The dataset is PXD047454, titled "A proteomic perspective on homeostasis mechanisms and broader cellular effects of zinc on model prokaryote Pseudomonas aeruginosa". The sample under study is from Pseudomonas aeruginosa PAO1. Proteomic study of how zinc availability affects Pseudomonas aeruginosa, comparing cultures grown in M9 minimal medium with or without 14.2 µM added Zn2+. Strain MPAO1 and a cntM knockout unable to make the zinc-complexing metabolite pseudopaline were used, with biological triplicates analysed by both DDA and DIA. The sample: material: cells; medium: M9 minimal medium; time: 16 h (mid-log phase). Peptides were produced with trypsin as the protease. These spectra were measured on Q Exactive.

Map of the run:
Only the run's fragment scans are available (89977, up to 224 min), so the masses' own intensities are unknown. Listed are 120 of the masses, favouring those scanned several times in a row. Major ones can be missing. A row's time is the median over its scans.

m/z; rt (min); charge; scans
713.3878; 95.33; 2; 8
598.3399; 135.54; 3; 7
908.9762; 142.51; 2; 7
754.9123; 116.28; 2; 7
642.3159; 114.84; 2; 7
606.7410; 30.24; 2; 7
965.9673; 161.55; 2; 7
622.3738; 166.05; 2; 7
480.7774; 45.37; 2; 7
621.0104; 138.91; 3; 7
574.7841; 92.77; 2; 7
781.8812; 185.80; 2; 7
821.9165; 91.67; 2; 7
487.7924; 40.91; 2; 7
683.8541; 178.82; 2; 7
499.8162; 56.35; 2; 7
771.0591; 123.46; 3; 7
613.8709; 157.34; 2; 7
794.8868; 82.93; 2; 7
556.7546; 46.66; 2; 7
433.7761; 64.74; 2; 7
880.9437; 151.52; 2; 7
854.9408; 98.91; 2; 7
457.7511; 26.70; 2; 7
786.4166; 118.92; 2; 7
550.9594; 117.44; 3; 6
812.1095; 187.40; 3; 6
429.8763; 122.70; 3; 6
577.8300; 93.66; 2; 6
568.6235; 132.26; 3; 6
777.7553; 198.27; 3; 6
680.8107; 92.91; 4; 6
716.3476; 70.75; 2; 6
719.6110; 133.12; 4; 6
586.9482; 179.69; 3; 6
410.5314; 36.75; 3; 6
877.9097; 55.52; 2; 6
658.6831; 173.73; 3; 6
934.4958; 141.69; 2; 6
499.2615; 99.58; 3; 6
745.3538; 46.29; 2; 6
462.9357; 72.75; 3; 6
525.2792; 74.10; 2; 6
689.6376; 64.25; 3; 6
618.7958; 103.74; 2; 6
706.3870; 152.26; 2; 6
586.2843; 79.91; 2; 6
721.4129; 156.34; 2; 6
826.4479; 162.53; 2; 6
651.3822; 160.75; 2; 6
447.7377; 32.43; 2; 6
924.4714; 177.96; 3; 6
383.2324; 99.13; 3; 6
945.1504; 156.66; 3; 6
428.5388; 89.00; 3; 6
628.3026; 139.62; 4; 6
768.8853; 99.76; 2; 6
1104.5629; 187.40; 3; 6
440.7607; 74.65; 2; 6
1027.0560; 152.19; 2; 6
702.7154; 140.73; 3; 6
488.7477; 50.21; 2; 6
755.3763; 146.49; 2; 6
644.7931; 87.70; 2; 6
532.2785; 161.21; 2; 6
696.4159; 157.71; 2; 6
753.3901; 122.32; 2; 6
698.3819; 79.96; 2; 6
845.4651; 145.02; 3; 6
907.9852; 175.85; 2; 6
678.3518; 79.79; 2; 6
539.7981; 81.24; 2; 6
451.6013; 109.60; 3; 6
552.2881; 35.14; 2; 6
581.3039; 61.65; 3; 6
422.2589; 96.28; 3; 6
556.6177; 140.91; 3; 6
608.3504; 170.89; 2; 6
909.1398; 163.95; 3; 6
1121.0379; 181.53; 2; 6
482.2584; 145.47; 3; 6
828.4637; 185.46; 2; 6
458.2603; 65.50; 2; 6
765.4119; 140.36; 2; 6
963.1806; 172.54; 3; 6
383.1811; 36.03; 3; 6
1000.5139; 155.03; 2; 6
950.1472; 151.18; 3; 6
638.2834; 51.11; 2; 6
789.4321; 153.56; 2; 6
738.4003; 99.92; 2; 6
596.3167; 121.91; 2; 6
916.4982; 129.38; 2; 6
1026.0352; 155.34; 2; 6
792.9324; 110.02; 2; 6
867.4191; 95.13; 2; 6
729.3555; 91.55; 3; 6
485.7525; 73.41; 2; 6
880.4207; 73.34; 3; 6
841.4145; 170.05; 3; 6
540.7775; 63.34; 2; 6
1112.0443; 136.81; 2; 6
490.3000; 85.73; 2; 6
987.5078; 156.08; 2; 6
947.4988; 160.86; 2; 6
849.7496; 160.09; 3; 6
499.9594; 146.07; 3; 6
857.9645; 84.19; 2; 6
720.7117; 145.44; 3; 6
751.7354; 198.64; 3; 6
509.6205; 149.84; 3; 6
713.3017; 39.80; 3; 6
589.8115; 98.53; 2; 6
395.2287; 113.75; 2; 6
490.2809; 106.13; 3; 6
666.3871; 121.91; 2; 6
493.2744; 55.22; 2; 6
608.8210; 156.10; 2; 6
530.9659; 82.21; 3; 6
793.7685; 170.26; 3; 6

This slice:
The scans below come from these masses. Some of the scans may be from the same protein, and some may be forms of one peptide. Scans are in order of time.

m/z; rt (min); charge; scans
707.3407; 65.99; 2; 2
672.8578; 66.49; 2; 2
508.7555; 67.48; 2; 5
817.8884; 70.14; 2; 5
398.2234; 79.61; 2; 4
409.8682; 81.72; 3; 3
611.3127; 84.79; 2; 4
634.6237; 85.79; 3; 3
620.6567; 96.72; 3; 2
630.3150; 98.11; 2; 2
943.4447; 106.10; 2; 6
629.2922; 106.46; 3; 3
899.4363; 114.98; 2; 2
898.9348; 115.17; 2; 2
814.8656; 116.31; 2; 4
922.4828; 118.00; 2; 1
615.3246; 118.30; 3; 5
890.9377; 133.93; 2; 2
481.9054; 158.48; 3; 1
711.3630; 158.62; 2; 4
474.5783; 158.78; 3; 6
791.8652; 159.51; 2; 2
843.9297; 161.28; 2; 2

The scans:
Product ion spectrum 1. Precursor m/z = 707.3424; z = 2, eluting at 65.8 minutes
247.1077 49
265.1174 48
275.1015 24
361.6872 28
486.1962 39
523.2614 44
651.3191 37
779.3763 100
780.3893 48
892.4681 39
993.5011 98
Peak annotations:
523.2614 → y4
651.3191 → y5 +Q
779.3763 → y6 +Q
892.4681 → y7 +L
993.5011 → y8 +T
275.1015 → b2-H2O
265.1174 → a2
Leading candidate: EYQTLQQYQGR
Confidence: very strong
From: DUF4349 domain-containing protein (PA3483, Q9HYC6)

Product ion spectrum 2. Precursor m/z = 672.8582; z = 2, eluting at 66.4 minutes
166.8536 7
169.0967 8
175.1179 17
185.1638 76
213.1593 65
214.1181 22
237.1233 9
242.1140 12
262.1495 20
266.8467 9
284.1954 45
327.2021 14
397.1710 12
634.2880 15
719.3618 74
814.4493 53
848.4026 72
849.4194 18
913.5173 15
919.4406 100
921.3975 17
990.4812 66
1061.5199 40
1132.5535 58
Peak annotations:
175.1179 → y1 +R
262.1495 → y2 +S
719.3618 → y7
848.4026 → y8 +E
919.4406 → y9 +A
990.4812 → y10 +A
1061.5199 → y11 +A
1132.5535 → y12 +A
213.1593 → b2 +LV
284.1954 → b3 +A
185.1638 → a2
214.1181 → int AAA
Leading candidate: LVAAAAEGGTLESR
Confidence: very strong
From: DUF4349 domain-containing protein (PA3483, Q9HYC6)

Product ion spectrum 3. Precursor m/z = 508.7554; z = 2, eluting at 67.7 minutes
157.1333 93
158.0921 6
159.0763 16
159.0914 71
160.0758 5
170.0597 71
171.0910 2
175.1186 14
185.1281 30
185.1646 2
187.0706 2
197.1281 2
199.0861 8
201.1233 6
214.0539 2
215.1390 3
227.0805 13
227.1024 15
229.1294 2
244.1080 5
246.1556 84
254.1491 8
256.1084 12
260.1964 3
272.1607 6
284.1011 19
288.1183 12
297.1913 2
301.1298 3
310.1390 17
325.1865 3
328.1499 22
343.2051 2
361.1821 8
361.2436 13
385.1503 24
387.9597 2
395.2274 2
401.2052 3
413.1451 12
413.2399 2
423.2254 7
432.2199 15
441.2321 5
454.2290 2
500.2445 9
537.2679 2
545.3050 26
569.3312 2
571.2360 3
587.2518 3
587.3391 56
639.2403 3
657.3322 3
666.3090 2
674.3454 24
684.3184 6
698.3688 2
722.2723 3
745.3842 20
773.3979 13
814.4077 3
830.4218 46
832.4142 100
Peak annotations:
260.1964 → y2 +IK
361.2436 → y3 +T
587.3391 → y5 +PE
773.3979 → y7 +GE
830.4218 → y8 +G
244.1080 → b2 +WG
301.1298 → b3 +G
569.3312 → y5-H2O
698.3688 → y6-H2O
500.2445 → prec-NH3++
310.1390 → int PET-H2O
328.1499 → int PET
441.2321 → int PETI
159.0914 → immonium W
Leading candidate: WGGEPETIK
Confidence: very strong
From: Cbb3-type cytochrome c oxidase subunit (ccoP1, Q9I3G5)

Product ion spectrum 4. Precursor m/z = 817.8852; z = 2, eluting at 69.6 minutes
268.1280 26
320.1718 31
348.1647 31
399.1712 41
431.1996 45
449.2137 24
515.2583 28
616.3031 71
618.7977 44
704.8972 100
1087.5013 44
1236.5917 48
Peak annotations:
1236.5917 → y11
618.7977 → y11++
268.1280 → b3 +[Gln->pyro-Glu]-QGV
399.1712 → b4 +M
Leading candidate: [Gln->pyro-Glu]-QGVMPAQQEHLGNDK
Confidence: weak
From: Cbb3-type cytochrome c oxidase subunit (ccoP1, Q9I3G5), if the peptide is right

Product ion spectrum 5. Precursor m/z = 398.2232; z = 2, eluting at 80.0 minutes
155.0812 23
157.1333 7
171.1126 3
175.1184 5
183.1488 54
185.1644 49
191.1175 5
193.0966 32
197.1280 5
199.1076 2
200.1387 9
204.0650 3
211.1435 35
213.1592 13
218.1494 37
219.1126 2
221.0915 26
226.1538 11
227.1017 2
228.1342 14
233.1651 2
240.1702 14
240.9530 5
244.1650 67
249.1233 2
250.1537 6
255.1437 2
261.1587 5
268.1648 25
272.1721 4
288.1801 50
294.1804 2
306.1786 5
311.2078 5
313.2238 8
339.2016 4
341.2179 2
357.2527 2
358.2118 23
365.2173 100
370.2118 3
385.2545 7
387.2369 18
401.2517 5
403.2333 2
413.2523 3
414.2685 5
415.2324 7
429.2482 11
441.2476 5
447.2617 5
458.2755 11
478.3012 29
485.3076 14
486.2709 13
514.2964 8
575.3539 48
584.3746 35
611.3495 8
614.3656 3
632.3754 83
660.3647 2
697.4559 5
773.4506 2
Peak annotations:
218.1494 → y2 +AK
365.2173 → y3 +F
478.3012 → y4 +I
575.3539 → y5 +P
288.1801 → y5++
632.3754 → y6 +G
221.0915 → b2 +YG
200.1387 → y2-H2O
193.0966 → a2
155.0812 → int GP
183.1488 → int PI-CO
191.1175 → int FA-CO
211.1435 → int PI
219.1126 → int FA
233.1651 → int IF-CO
261.1587 → int IF
268.1648 → int GPI
358.2118 → int PIF
415.2324 → int GPIF
429.2482 → int PIFA
Leading candidate: YGPIFAK
Confidence: very strong
From: Cbb3-type cytochrome c oxidase subunit (ccoP1, Q9I3G5)

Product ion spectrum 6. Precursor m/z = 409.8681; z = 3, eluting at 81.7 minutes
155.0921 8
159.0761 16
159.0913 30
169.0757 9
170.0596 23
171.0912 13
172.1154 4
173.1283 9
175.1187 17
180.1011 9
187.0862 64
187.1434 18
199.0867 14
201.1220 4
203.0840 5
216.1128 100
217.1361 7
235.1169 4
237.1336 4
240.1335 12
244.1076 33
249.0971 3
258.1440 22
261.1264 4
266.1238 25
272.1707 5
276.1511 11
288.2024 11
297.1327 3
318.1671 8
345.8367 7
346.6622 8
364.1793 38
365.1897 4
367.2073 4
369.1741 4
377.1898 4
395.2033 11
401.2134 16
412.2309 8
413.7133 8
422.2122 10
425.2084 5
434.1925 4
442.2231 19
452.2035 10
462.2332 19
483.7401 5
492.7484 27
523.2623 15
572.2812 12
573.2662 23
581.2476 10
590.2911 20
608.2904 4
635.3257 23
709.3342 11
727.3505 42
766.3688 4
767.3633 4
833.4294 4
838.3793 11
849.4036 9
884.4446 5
Peak annotations:
276.1511 → y2 +EK
462.2332 → y3 +W
590.2911 → y4 +Q
727.3505 → y5 +H
364.1793 → y5++
413.7133 → y6++ +V
442.2231 → y7++ +G
492.7484 → y8++ +T
244.1076 → b2 +GW
766.3688 → b7
258.1440 → y2-H2O
572.2812 → y4-H2O
573.2662 → y4-NH3
709.3342 → y5-H2O
483.7401 → y8-H2O++
216.1128 → a2
159.0761 → int TG
237.1336 → int VH
266.1238 → int HQ
365.1897 → int VHQ
395.2033 → int TGVH
422.2122 → int GVHQ
452.2035 → int HQW
581.2476 → int HQWE
159.0913 → immonium W
Leading candidate: GWTGVHQWEK
Confidence: very strong
From: Cbb3-type cytochrome c oxidase subunit (ccoP1, Q9I3G5)

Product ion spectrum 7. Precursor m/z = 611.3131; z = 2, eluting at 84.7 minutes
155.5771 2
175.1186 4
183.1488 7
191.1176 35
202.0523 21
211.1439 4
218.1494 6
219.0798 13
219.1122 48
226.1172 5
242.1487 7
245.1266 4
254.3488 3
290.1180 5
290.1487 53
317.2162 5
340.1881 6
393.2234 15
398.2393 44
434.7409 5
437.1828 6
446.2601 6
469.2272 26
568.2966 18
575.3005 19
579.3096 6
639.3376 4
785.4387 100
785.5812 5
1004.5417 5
Peak annotations:
218.1494 → y2 +AK
317.2162 → y3 +V
446.2601 → y4 +E
575.3005 → y5 +E
785.4387 → y7 +PI
393.2234 → y7++
219.1122 → b2 +FA
290.1487 → b3 +A
437.1828 → b4 +M[Oxidation]
191.1176 → a2
579.3096 → prec-CH4SO++
183.1488 → int PI-CO
211.1439 → int PI
219.0798 → int AM[Oxidation]
290.1180 → int AAM[Oxidation]
340.1881 → int PIE
469.2272 → int PIEE
568.2966 → int PIEEV
639.3376 → int PIEEVA
Leading candidate: FAAM[Oxidation]PIEEVAK
Confidence: very strong
From: Cbb3-type cytochrome c oxidase subunit (ccoP1, Q9I3G5)

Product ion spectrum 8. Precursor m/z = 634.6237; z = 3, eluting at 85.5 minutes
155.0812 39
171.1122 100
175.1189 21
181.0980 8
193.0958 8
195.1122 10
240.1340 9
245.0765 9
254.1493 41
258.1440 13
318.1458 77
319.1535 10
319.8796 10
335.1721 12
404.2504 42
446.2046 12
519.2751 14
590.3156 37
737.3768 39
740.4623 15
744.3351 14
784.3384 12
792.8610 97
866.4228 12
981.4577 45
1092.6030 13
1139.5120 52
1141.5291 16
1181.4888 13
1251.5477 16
Peak annotations:
404.2504 → y3 +KEK
519.2751 → y4 +D
590.3156 → y5 +A
737.3768 → y6 +F
866.4228 → y7 +E
981.4577 → y8 +D
1139.5120 → y10 +SA
744.3351 → y13++ +GYQ
792.8610 → y14++ +P
171.1122 → b2 +GL
318.1458 → b3 +M[Oxidation]
258.1440 → y2-H2O
784.3384 → y14-NH3++
254.1493 → b3-CH4SO
155.0812 → int PG
245.0765 → int DE
446.2046 → int PGYQ
Leading candidate: GLM[Oxidation]PGYQSADEFADKEK
Confidence: very strong
From: Cbb3-type cytochrome c oxidase subunit (ccoP1, Q9I3G5)

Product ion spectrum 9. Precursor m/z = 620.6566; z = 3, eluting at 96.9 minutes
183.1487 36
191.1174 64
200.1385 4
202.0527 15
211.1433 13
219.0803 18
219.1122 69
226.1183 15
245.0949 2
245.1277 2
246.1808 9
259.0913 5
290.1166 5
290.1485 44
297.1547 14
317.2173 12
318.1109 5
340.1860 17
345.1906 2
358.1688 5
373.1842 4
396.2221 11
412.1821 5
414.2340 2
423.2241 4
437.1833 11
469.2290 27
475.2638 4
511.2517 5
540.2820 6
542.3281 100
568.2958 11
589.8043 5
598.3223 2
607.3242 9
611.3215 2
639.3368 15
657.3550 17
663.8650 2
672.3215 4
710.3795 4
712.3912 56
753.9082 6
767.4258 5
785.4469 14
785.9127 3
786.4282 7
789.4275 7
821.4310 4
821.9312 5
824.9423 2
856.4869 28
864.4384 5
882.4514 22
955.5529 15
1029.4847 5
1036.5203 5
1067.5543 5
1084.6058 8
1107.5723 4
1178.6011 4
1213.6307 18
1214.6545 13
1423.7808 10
Against scan 7, this peptide measures about 638.34 Da heavier. Recurring here: scan 7's b2, b3 and b4. Moved by the same mass: that scan's y2 to 856.4869 (y8 here), y3 to 955.5529 (y9 here), y4 to 1084.6058 (y10 here), y5 to 1213.6307 (y11 here), y7 to 1423.7808 (y13 here).
Peak annotations:
246.1808 → y2 +VK
317.2173 → y3 +A
542.3281 → y5 +PQ
657.3550 → y6 +D
785.4469 → y7 +K
856.4869 → y8 +A
955.5529 → y9 +V
1084.6058 → y10 +E
1213.6307 → y11 +E
607.3242 → y11++
663.8650 → y12++ +I
1423.7808 → y13 +P
712.3912 → y13++
785.9127 → y14++ +M[Oxidation]
821.4310 → y15++ +A
219.1122 → b2 +FA
290.1485 → b3 +A
437.1833 → b4 +M[Oxidation]
639.3368 → y6-H2O
598.3223 → y11-H2O++
753.9082 → y14-CH4SO++
789.4275 → y15-CH4SO++
373.1842 → b4-CH4SO
191.1174 → a2
183.1487 → int PI-CO
200.1385 → int AK
211.1433 → int PI
219.0803 → int AM[Oxidation]
226.1183 → int PQ
245.0949 → int M[Oxidation]P
259.0913 → int EE
290.1166 → int AAM[Oxidation]
297.1547 → int PQA
340.1860 → int PIE
396.2221 → int PQAV
412.1821 → int DPQA
414.2340 → int VAKD
469.2290 → int PIEE
568.2958 → int PIEEV
821.9312 → y15++ iso1
Leading candidate: FAAM[Oxidation]PIEEVAKDPQAVK
Confidence: very strong
From: Cbb3-type cytochrome c oxidase subunit (ccoP1, Q9I3G5)

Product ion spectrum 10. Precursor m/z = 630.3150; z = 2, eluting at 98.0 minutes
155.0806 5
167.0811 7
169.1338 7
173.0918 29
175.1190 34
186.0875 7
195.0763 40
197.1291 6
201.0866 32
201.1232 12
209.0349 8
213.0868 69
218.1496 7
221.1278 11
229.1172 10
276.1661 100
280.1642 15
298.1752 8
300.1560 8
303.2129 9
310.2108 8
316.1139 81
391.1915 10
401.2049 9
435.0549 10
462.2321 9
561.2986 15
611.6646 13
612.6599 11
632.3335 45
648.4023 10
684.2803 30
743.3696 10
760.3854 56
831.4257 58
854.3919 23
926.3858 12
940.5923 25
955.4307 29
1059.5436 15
Peak annotations:
175.1190 → y1 +R
276.1661 → y2 +T
391.1915 → y3 +D
462.2321 → y4 +A
561.2986 → y5 +V
632.3335 → y6 +A
760.3854 → y7 +Q
831.4257 → y8 +A
1059.5436 → y10 +DL
201.0866 → b2 +AE
316.1139 → b3 +D
743.3696 → y7-NH3
173.0918 → a2
201.1232 → int DL-CO
229.1172 → int DL
300.1560 → int DLA
Leading candidate: AEDLAQAVADTR
Confidence: very strong
From: DUF4349 domain-containing protein (PA3483, Q9HYC6)

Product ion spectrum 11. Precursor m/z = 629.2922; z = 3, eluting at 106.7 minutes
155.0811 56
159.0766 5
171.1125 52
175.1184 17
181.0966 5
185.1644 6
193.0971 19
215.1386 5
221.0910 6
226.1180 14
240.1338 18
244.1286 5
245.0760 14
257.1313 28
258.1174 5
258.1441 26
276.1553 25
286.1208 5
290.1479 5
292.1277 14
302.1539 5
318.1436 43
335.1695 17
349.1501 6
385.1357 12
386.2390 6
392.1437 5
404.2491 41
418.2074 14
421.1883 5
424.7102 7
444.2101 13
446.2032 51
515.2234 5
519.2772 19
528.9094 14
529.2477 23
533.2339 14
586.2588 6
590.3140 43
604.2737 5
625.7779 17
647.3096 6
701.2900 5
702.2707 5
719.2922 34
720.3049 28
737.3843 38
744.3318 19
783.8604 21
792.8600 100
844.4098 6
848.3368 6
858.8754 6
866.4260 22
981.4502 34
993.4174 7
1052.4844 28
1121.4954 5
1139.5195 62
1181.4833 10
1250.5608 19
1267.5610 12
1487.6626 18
Against scan 8, the neutral mass is about 15.99 Da lighter. Recurring here: that scan's y4, y5, y6, y7, y8, y10, y13++ and y14++. Shifted by that mass: that scan's b3 to 302.1539.
Peak annotations:
276.1553 → y2 +EK
404.2491 → y3 +K
519.2772 → y4 +D
590.3140 → y5 +A
737.3843 → y6 +F
866.4260 → y7 +E
981.4502 → y8 +D
1052.4844 → y9 +A
1139.5195 → y10 +S
1487.6626 → y13 +GYQ
744.3318 → y13++
792.8600 → y14++ +P
528.9094 → y14+++
171.1125 → b2 +GL
302.1539 → b3 +M
258.1441 → y2-H2O
386.2390 → y3-H2O
424.7102 → y7-H2O++
1250.5608 → y11-NH3
625.7779 → y11-NH3++
783.8604 → y14-H2O++
155.0811 → int PG
159.0766 → int SA
193.0971 → int GY-CO
221.0910 → int GY
244.1286 → int DK
245.0760 → int DE
286.1208 → int MPG
292.1277 → int YQ
318.1436 → int PGY
349.1501 → int GYQ
392.1437 → int DEF
444.2101 → int ADKE
446.2032 → int PGYQ
533.2339 → int PGYQS
604.2737 → int PGYQSA
529.2477 → y14+++ iso1
Leading candidate: GLMPGYQSADEFADKEK
Confidence: very strong
From: Cbb3-type cytochrome c oxidase subunit (ccoP1, Q9I3G5)

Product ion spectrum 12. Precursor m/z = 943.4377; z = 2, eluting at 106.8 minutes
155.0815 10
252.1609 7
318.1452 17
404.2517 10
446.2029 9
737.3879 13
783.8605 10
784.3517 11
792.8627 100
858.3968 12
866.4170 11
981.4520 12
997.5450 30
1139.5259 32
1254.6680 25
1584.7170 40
Same neutral mass as scan 11, at another charge and at about the same time. Recurring here: scan 11's y3, y6, y7, y8, y10 and y14++.
Peak annotations:
404.2517 → y3 +KEK
737.3879 → y6 +FAD
866.4170 → y7 +E
981.4520 → y8 +D
1139.5259 → y10 +SA
1584.7170 → y14
792.8627 → y14++
858.3968 → y15++ +M
783.8605 → y14-H2O++
784.3517 → y14-NH3++
155.0815 → int PG
318.1452 → int PGY
446.2029 → int PGYQ
Leading candidate: GLMPGYQSADEFADKEK
Confidence: strong
From: Cbb3-type cytochrome c oxidase subunit (ccoP1, Q9I3G5)

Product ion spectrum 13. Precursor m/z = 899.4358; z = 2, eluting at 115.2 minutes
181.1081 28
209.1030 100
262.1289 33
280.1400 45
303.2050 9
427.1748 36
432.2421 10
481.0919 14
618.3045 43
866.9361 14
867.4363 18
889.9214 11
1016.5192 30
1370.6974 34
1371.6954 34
Peak annotations:
303.2050 → y3 +GVK
432.2421 → y4 +E
618.3045 → y6 +GE
1016.5192 → y10
1370.6974 → y13 +PAW
209.1030 → b2 +HA
280.1400 → b3 +A
427.1748 → b4 +M[Oxidation]
262.1289 → b3-H2O
181.1081 → a2
866.9361 → prec-CH4SO++
889.9214 → prec-H2O++
867.4363 → prec-CH4SO++ iso1
1371.6954 → y13 iso1
Leading candidate: HAAM[Oxidation]PAWGEVIGEEGVK isolated at M+1
Confidence: strong
From: Cbb3-type cytochrome c oxidase subunit (ccoP1, Q9I3G5)

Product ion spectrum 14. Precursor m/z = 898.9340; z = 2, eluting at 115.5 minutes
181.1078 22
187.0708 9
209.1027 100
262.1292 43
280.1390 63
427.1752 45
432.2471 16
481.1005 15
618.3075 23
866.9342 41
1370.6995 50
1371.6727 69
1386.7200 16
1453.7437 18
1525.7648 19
Peak annotations:
432.2471 → y4
618.3075 → y6 +GE
1370.6995 → y13
209.1027 → b2 +HA
280.1390 → b3 +A
427.1752 → b4 +M[Oxidation]
262.1292 → b3-H2O
181.1078 → a2
866.9342 → prec-CH4SO++
187.0708 → int GE
Leading candidate: HAAM[Oxidation]PAWGEVIGEEGVK
Confidence: strong
From: Cbb3-type cytochrome c oxidase subunit (ccoP1, Q9I3G5)

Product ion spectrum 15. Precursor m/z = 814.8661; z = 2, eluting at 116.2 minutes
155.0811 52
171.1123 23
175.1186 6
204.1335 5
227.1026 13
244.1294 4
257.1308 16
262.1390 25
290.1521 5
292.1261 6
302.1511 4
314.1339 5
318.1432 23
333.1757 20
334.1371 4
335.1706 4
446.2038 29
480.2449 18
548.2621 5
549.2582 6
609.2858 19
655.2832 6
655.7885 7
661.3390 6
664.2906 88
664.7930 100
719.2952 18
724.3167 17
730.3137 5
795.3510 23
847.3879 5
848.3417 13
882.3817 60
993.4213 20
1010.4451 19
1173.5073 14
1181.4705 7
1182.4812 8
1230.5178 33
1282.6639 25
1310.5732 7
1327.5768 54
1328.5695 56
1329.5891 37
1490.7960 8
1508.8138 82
Against scan 11, this peptide measures about 257.14 Da lighter. Shared peaks include that scan's b2 and b3. Shifted by that mass: that scan's y4 to 262.1390 (y2 here), y5 to 333.1757 (y3 here), y6 to 480.2449 (y4 here), y7 to 609.2858 (y5 here), y8 to 724.3167 (y6 here).
Peak annotations:
262.1390 → y2 +DK
333.1757 → y3 +A
480.2449 → y4 +F
609.2858 → y5 +E
724.3167 → y6 +D
795.3510 → y7 +A
882.3817 → y8 +S
1010.4451 → y9 +Q
1173.5073 → y10 +Y
1230.5178 → y11 +G
1327.5768 → y12 +P
664.2906 → y12++
171.1123 → b2 +GL
302.1511 → b3 +M
244.1294 → y2-H2O
993.4213 → y9-NH3
655.2832 → y12-H2O++
730.3137 → b7-NH3
155.0811 → int PG
292.1261 → int YQ
318.1432 → int PGY
334.1371 → int FAD
446.2038 → int PGYQ
655.7885 → y12-H2O++ iso1
664.7930 → y12++ iso1
1328.5695 → y12 iso1
Leading candidate: GLMPGYQSADEFADK
Confidence: very strong
From: Cbb3-type cytochrome c oxidase subunit (ccoP1, Q9I3G5)

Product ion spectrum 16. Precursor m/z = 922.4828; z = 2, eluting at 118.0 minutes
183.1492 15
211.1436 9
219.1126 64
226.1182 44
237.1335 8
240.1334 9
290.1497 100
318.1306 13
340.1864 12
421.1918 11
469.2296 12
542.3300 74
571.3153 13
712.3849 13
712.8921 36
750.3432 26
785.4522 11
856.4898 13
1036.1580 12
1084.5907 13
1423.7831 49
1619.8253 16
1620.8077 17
Compared with scan 9, this peptide measures about 16.00 Da lighter. The peaks in common include scan 9's b2, b3, y5, y7, y8, y10 and y13. Moved by the same mass: that scan's b4 to 421.1918.
Peak annotations:
542.3300 → y5
785.4522 → y7 +KD
856.4898 → y8 +A
1084.5907 → y10 +EV
1423.7831 → y13 +PIE
219.1126 → b2 +FA
290.1497 → b3 +A
421.1918 → b4 +M
183.1492 → int PI-CO
211.1436 → int PI
226.1182 → int PQ
340.1864 → int PIE
469.2296 → int PIEE
Leading candidate: FAAMPIEEVAKDPQAVK
Confidence: strong
From: Cbb3-type cytochrome c oxidase subunit (ccoP1, Q9I3G5)

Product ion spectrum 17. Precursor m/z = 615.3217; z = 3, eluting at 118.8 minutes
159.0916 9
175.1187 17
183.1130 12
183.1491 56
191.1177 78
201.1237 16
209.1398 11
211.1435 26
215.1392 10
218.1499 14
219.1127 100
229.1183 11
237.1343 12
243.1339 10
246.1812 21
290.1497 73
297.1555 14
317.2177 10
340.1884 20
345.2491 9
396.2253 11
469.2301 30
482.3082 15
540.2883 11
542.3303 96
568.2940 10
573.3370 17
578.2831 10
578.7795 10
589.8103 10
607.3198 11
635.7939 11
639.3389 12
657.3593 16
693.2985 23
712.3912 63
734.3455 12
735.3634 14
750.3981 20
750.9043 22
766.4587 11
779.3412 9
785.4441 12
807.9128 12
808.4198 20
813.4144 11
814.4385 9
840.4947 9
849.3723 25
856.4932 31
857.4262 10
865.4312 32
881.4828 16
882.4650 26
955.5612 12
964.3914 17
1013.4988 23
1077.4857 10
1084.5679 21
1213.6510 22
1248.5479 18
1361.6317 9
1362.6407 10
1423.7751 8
Same neutral mass as scan 16, at another charge. Recurring here: scan 16's b2, b3, y5, y7, y8 and y13.
Peak annotations:
246.1812 → y2 +VK
317.2177 → y3 +A
542.3303 → y5 +PQ
657.3593 → y6 +D
785.4441 → y7 +K
856.4932 → y8 +A
955.5612 → y9 +V
1213.6510 → y11 +EE
607.3198 → y11++
1423.7751 → y13 +PI
712.3912 → y13++
219.1127 → b2 +FA
290.1497 → b3 +A
639.3389 → y6-H2O
191.1177 → a2
183.1491 → int PI-CO
211.1435 → int PI
215.1392 → int IE-CO
243.1339 → int IE
297.1555 → int PQA
340.1884 → int PIE
396.2253 → int PQAV
469.2301 → int PIEE
568.2940 → int PIEEV
Leading candidate: FAAMPIEEVAKDPQAVK
Confidence: strong
From: Cbb3-type cytochrome c oxidase subunit (ccoP1, Q9I3G5)
Apparently also in the isolation window: IDDYRDALDNGLHVVK (3+, m/z 614.98): b2 229.1183, y3 345.2491, y4 482.3082, y7 766.4587, b7 849.3723, y8 881.4828, b9 1077.4857, b11 1248.5479, b12 1361.6317

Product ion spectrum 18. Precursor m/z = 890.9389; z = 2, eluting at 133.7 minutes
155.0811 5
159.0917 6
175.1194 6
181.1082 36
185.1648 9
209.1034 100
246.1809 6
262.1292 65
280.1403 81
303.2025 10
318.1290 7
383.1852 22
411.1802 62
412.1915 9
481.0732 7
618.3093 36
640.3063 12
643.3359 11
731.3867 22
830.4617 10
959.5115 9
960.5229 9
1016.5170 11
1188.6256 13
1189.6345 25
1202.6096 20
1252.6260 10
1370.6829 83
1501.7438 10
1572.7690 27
Against scan 14, this peptide measures about 15.99 Da lighter. Recurring here: scan 14's b2, b3, y6 and y13. Shifted by that mass: that scan's b4 to 411.1802.
Peak annotations:
246.1809 → y2 +VK
303.2025 → y3 +G
618.3093 → y6 +GEE
731.3867 → y7 +I
830.4617 → y8 +V
959.5115 → y9 +E
1016.5170 → y10 +G
1202.6096 → y11 +W
1370.6829 → y13 +PA
1501.7438 → y14 +M
1572.7690 → y15 +A
209.1034 → b2 +HA
280.1403 → b3 +A
411.1802 → b4 +M
262.1292 → b3-H2O
181.1082 → a2
383.1852 → a4
640.3063 → int PAWGEV
159.0917 → immonium W
960.5229 → y9 iso1
Leading candidate: HAAMPAWGEVIGEEGVK
Confidence: very strong
From: Cbb3-type cytochrome c oxidase subunit (ccoP1, Q9I3G5)

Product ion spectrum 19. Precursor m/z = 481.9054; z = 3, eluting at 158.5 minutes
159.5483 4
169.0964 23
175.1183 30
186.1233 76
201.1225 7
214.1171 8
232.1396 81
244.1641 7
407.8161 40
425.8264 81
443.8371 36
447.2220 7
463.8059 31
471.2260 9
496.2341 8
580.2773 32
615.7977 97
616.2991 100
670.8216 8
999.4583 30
Peak annotations:
175.1183 → y1 +R
232.1396 → y2 +G
471.2260 → y8++
580.2773 → y10++ +AF
615.7977 → y11++ +A
214.1171 → b2 +NV
186.1233 → a2
616.2991 → y11++ iso1
Leading candidate: NVAAFVLTQMDGR + a sodium ion in place of a proton (+21.982 Da) (site open)
Confidence: weak
From: Cbb3-type cytochrome c oxidase subunit (ccoP1, Q9I3G5), if the peptide is right

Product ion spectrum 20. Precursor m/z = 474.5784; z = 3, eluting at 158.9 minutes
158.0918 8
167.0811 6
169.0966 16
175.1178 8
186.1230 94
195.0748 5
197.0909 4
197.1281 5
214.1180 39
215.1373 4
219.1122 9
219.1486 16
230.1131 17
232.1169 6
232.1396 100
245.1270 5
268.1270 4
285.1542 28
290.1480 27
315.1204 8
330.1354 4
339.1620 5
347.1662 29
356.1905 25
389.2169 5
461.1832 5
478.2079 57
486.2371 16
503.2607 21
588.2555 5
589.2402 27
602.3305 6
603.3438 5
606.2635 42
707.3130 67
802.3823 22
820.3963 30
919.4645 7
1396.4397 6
Peak annotations:
175.1178 → y1 +R
232.1396 → y2 +G
347.1662 → y3 +D
478.2079 → y4 +M
606.2635 → y5 +Q
707.3130 → y6 +T
820.3963 → y7 +L
919.4645 → y8 +V
214.1180 → b2 +NV
285.1542 → b3 +A
356.1905 → b4 +A
503.2607 → b5 +F
602.3305 → b6 +V
158.0918 → y1-NH3
330.1354 → y3-NH3
461.1832 → y4-NH3
588.2555 → y5-H2O
589.2402 → y5-NH3
802.3823 → y7-H2O
197.0909 → b2-NH3
268.1270 → b3-NH3
339.1620 → b4-NH3
486.2371 → b5-NH3
186.1230 → a2
197.1281 → int LT-H2O
215.1373 → int LT
219.1122 → int AF
230.1131 → int TQ
290.1480 → int AAF
389.2169 → int VAAF
Leading candidate: NVAAFVLTQMDGR
Confidence: very strong
From: Cbb3-type cytochrome c oxidase subunit (ccoP1, Q9I3G5)

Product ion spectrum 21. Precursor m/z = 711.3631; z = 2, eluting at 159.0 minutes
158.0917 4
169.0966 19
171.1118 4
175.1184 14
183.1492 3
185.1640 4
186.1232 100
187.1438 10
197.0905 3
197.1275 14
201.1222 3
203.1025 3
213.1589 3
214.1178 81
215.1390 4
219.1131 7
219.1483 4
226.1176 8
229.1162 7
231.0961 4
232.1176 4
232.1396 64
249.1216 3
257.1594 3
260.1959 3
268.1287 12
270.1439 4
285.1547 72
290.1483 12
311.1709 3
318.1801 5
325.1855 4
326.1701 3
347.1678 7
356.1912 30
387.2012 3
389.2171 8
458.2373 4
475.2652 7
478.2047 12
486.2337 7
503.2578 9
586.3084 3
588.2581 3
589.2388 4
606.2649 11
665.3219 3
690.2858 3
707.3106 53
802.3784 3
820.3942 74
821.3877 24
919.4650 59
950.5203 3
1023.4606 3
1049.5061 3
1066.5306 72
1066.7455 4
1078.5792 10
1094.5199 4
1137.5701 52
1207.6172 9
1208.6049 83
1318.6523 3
The same neutral mass as scan 20, in a different charge state and at about the same time. Shared peaks include that scan's y1, y2, y3, y4, y5, y6, y7 and y8.
Peak annotations:
175.1184 → y1 +R
232.1396 → y2 +G
347.1678 → y3 +D
478.2047 → y4 +M
606.2649 → y5 +Q
707.3106 → y6 +T
820.3942 → y7 +L
919.4650 → y8 +V
1066.5306 → y9 +F
1137.5701 → y10 +A
1208.6049 → y11 +A
214.1178 → b2 +NV
285.1547 → b3 +A
356.1912 → b4 +A
503.2578 → b5 +F
158.0917 → y1-NH3
588.2581 → y5-H2O
589.2388 → y5-NH3
690.2858 → y6-NH3
802.3784 → y7-H2O
1049.5061 → y9-NH3
197.0905 → b2-NH3
268.1287 → b3-NH3
486.2337 → b5-NH3
186.1232 → a2
257.1594 → a3
475.2652 → a5
171.1118 → int VA
185.1640 → int VL-CO
187.1438 → int LT-CO
197.1275 → int LT-H2O
213.1589 → int VL
215.1390 → int LT
219.1131 → int AF
290.1483 → int AAF
318.1801 → int AFV
389.2171 → int VAAF
Leading candidate: NVAAFVLTQMDGR
Confidence: very strong
From: Cbb3-type cytochrome c oxidase subunit (ccoP1, Q9I3G5)

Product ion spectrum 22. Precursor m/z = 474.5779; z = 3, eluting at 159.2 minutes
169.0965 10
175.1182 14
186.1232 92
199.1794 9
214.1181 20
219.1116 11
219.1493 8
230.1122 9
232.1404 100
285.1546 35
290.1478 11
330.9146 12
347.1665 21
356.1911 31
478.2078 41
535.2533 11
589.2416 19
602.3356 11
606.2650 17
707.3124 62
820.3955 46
The same neutral mass as scan 21, in a different charge state and at about the same time. Shared peaks include that scan's b4, y1, y2, y3, y4, y5, y6 and y7.
Peak annotations:
175.1182 → y1 +R
232.1404 → y2 +G
347.1665 → y3 +D
478.2078 → y4 +M
606.2650 → y5 +Q
707.3124 → y6 +T
820.3955 → y7 +L
214.1181 → b2 +NV
285.1546 → b3 +A
356.1911 → b4 +A
589.2416 → y5-NH3
186.1232 → a2
219.1116 → int AF
230.1122 → int TQ
290.1478 → int AAF
Leading candidate: NVAAFVLTQMDGR
Confidence: very strong
From: Cbb3-type cytochrome c oxidase subunit (ccoP1, Q9I3G5)

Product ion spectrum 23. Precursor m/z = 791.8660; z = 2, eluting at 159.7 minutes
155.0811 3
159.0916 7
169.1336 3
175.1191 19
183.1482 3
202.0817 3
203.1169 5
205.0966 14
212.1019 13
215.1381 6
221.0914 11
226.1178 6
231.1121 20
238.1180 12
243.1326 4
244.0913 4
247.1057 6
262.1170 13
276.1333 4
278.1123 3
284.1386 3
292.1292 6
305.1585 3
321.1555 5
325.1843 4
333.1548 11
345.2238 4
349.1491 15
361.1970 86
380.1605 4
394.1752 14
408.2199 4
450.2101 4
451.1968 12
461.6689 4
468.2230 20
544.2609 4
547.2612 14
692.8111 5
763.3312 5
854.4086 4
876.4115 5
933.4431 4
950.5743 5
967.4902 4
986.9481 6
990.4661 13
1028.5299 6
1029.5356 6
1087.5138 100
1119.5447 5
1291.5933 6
Peak annotations:
175.1191 → y1 +R
361.1970 → y2 +W
547.2612 → y4 +AD
763.3312 → y6 +TD
876.4115 → y7 +L
990.4661 → y8 +N
1087.5138 → y9 +P
544.2609 → y9++
1291.5933 → y11 +GF
292.1292 → b3 +GAY
349.1491 → b4 +G
321.1555 → a4
205.0966 → int GF
212.1019 → int PN
215.1381 → int LT
221.0914 → int YG
325.1843 → int PNL
159.0916 → immonium W
Leading candidate: GAYGFPNLTDADWR
Confidence: very strong
From: Cbb3-type cytochrome c oxidase subunit (ccoP1, Q9I3G5)

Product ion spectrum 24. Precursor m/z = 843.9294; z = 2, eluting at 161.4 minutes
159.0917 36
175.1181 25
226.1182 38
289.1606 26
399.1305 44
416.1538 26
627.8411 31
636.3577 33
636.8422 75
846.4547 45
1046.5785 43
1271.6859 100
Peak annotations:
175.1181 → y1 +R
289.1606 → y3 +GG
1046.5785 → y10
1271.6859 → y12 +PQ
416.1538 → b4
627.8411 → y12-NH3++
226.1182 → int PQ
159.0917 → immonium W
Leading candidate: WGGDPQSIETTILGGR
Confidence: strong
From: a variant or close relative of Cbb3-type cytochrome c oxidase subunit (ccoP1, Q9I3G5)

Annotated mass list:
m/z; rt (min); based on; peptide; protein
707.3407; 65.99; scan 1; EYQTLQQYQGR; DUF4349 domain-containing protein (Q9HYC6)
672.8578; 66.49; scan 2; LVAAAAEGGTLESR; DUF4349 domain-containing protein (Q9HYC6)
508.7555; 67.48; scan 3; WGGEPETIK; ccoP1
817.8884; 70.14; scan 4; [Gln->pyro-Glu]-QGVMPAQQEHLGNDK (uncertain); ccoP1, if the peptide is right
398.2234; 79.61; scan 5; YGPIFAK; ccoP1
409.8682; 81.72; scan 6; GWTGVHQWEK; ccoP1
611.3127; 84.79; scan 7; FAAM[Oxidation]PIEEVAK; ccoP1
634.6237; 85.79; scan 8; GLM[Oxidation]PGYQSADEFADKEK; ccoP1
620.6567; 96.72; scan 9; FAAM[Oxidation]PIEEVAKDPQAVK; ccoP1
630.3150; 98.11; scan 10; AEDLAQAVADTR; DUF4349 domain-containing protein (Q9HYC6)
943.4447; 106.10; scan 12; GLMPGYQSADEFADKEK; ccoP1
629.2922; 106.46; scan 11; GLMPGYQSADEFADKEK; ccoP1
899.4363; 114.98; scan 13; HAAM[Oxidation]PAWGEVIGEEGVK isolated at M+1; ccoP1
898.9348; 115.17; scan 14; HAAM[Oxidation]PAWGEVIGEEGVK; ccoP1
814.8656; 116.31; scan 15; GLMPGYQSADEFADK; ccoP1
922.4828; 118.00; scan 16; FAAMPIEEVAKDPQAVK; ccoP1
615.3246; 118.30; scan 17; FAAMPIEEVAKDPQAVK; ccoP1
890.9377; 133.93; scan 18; HAAMPAWGEVIGEEGVK; ccoP1
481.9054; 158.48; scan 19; NVAAFVLTQMDGR + a sodium ion in place of a proton (+21.982 Da) (site open) (only a guess); ccoP1, if the peptide is right
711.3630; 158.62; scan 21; NVAAFVLTQMDGR; ccoP1
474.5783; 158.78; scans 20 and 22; NVAAFVLTQMDGR; ccoP1
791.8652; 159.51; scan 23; GAYGFPNLTDADWR; ccoP1
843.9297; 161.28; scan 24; WGGDPQSIETTILGGR; a variant or close relative of ccoP1

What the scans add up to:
- Scans 1, 2 and 10: 3 peptides of DUF4349 domain-containing protein (PA3483, Q9HYC6). These scans cover residues 106-119, 123-134 and 143-153 of its 266 residues.
- Scans 3, 5, 6, 7, 8, 9, 11, 12, 13, 14, 15, 16, 17, 18, 20, 21, 22, 23 and 24: 11 peptides of Cbb3-type cytochrome c oxidase subunit (ccoP1, Q9I3G5) or of its close relatives. Scans 4 and 19 may belong here too.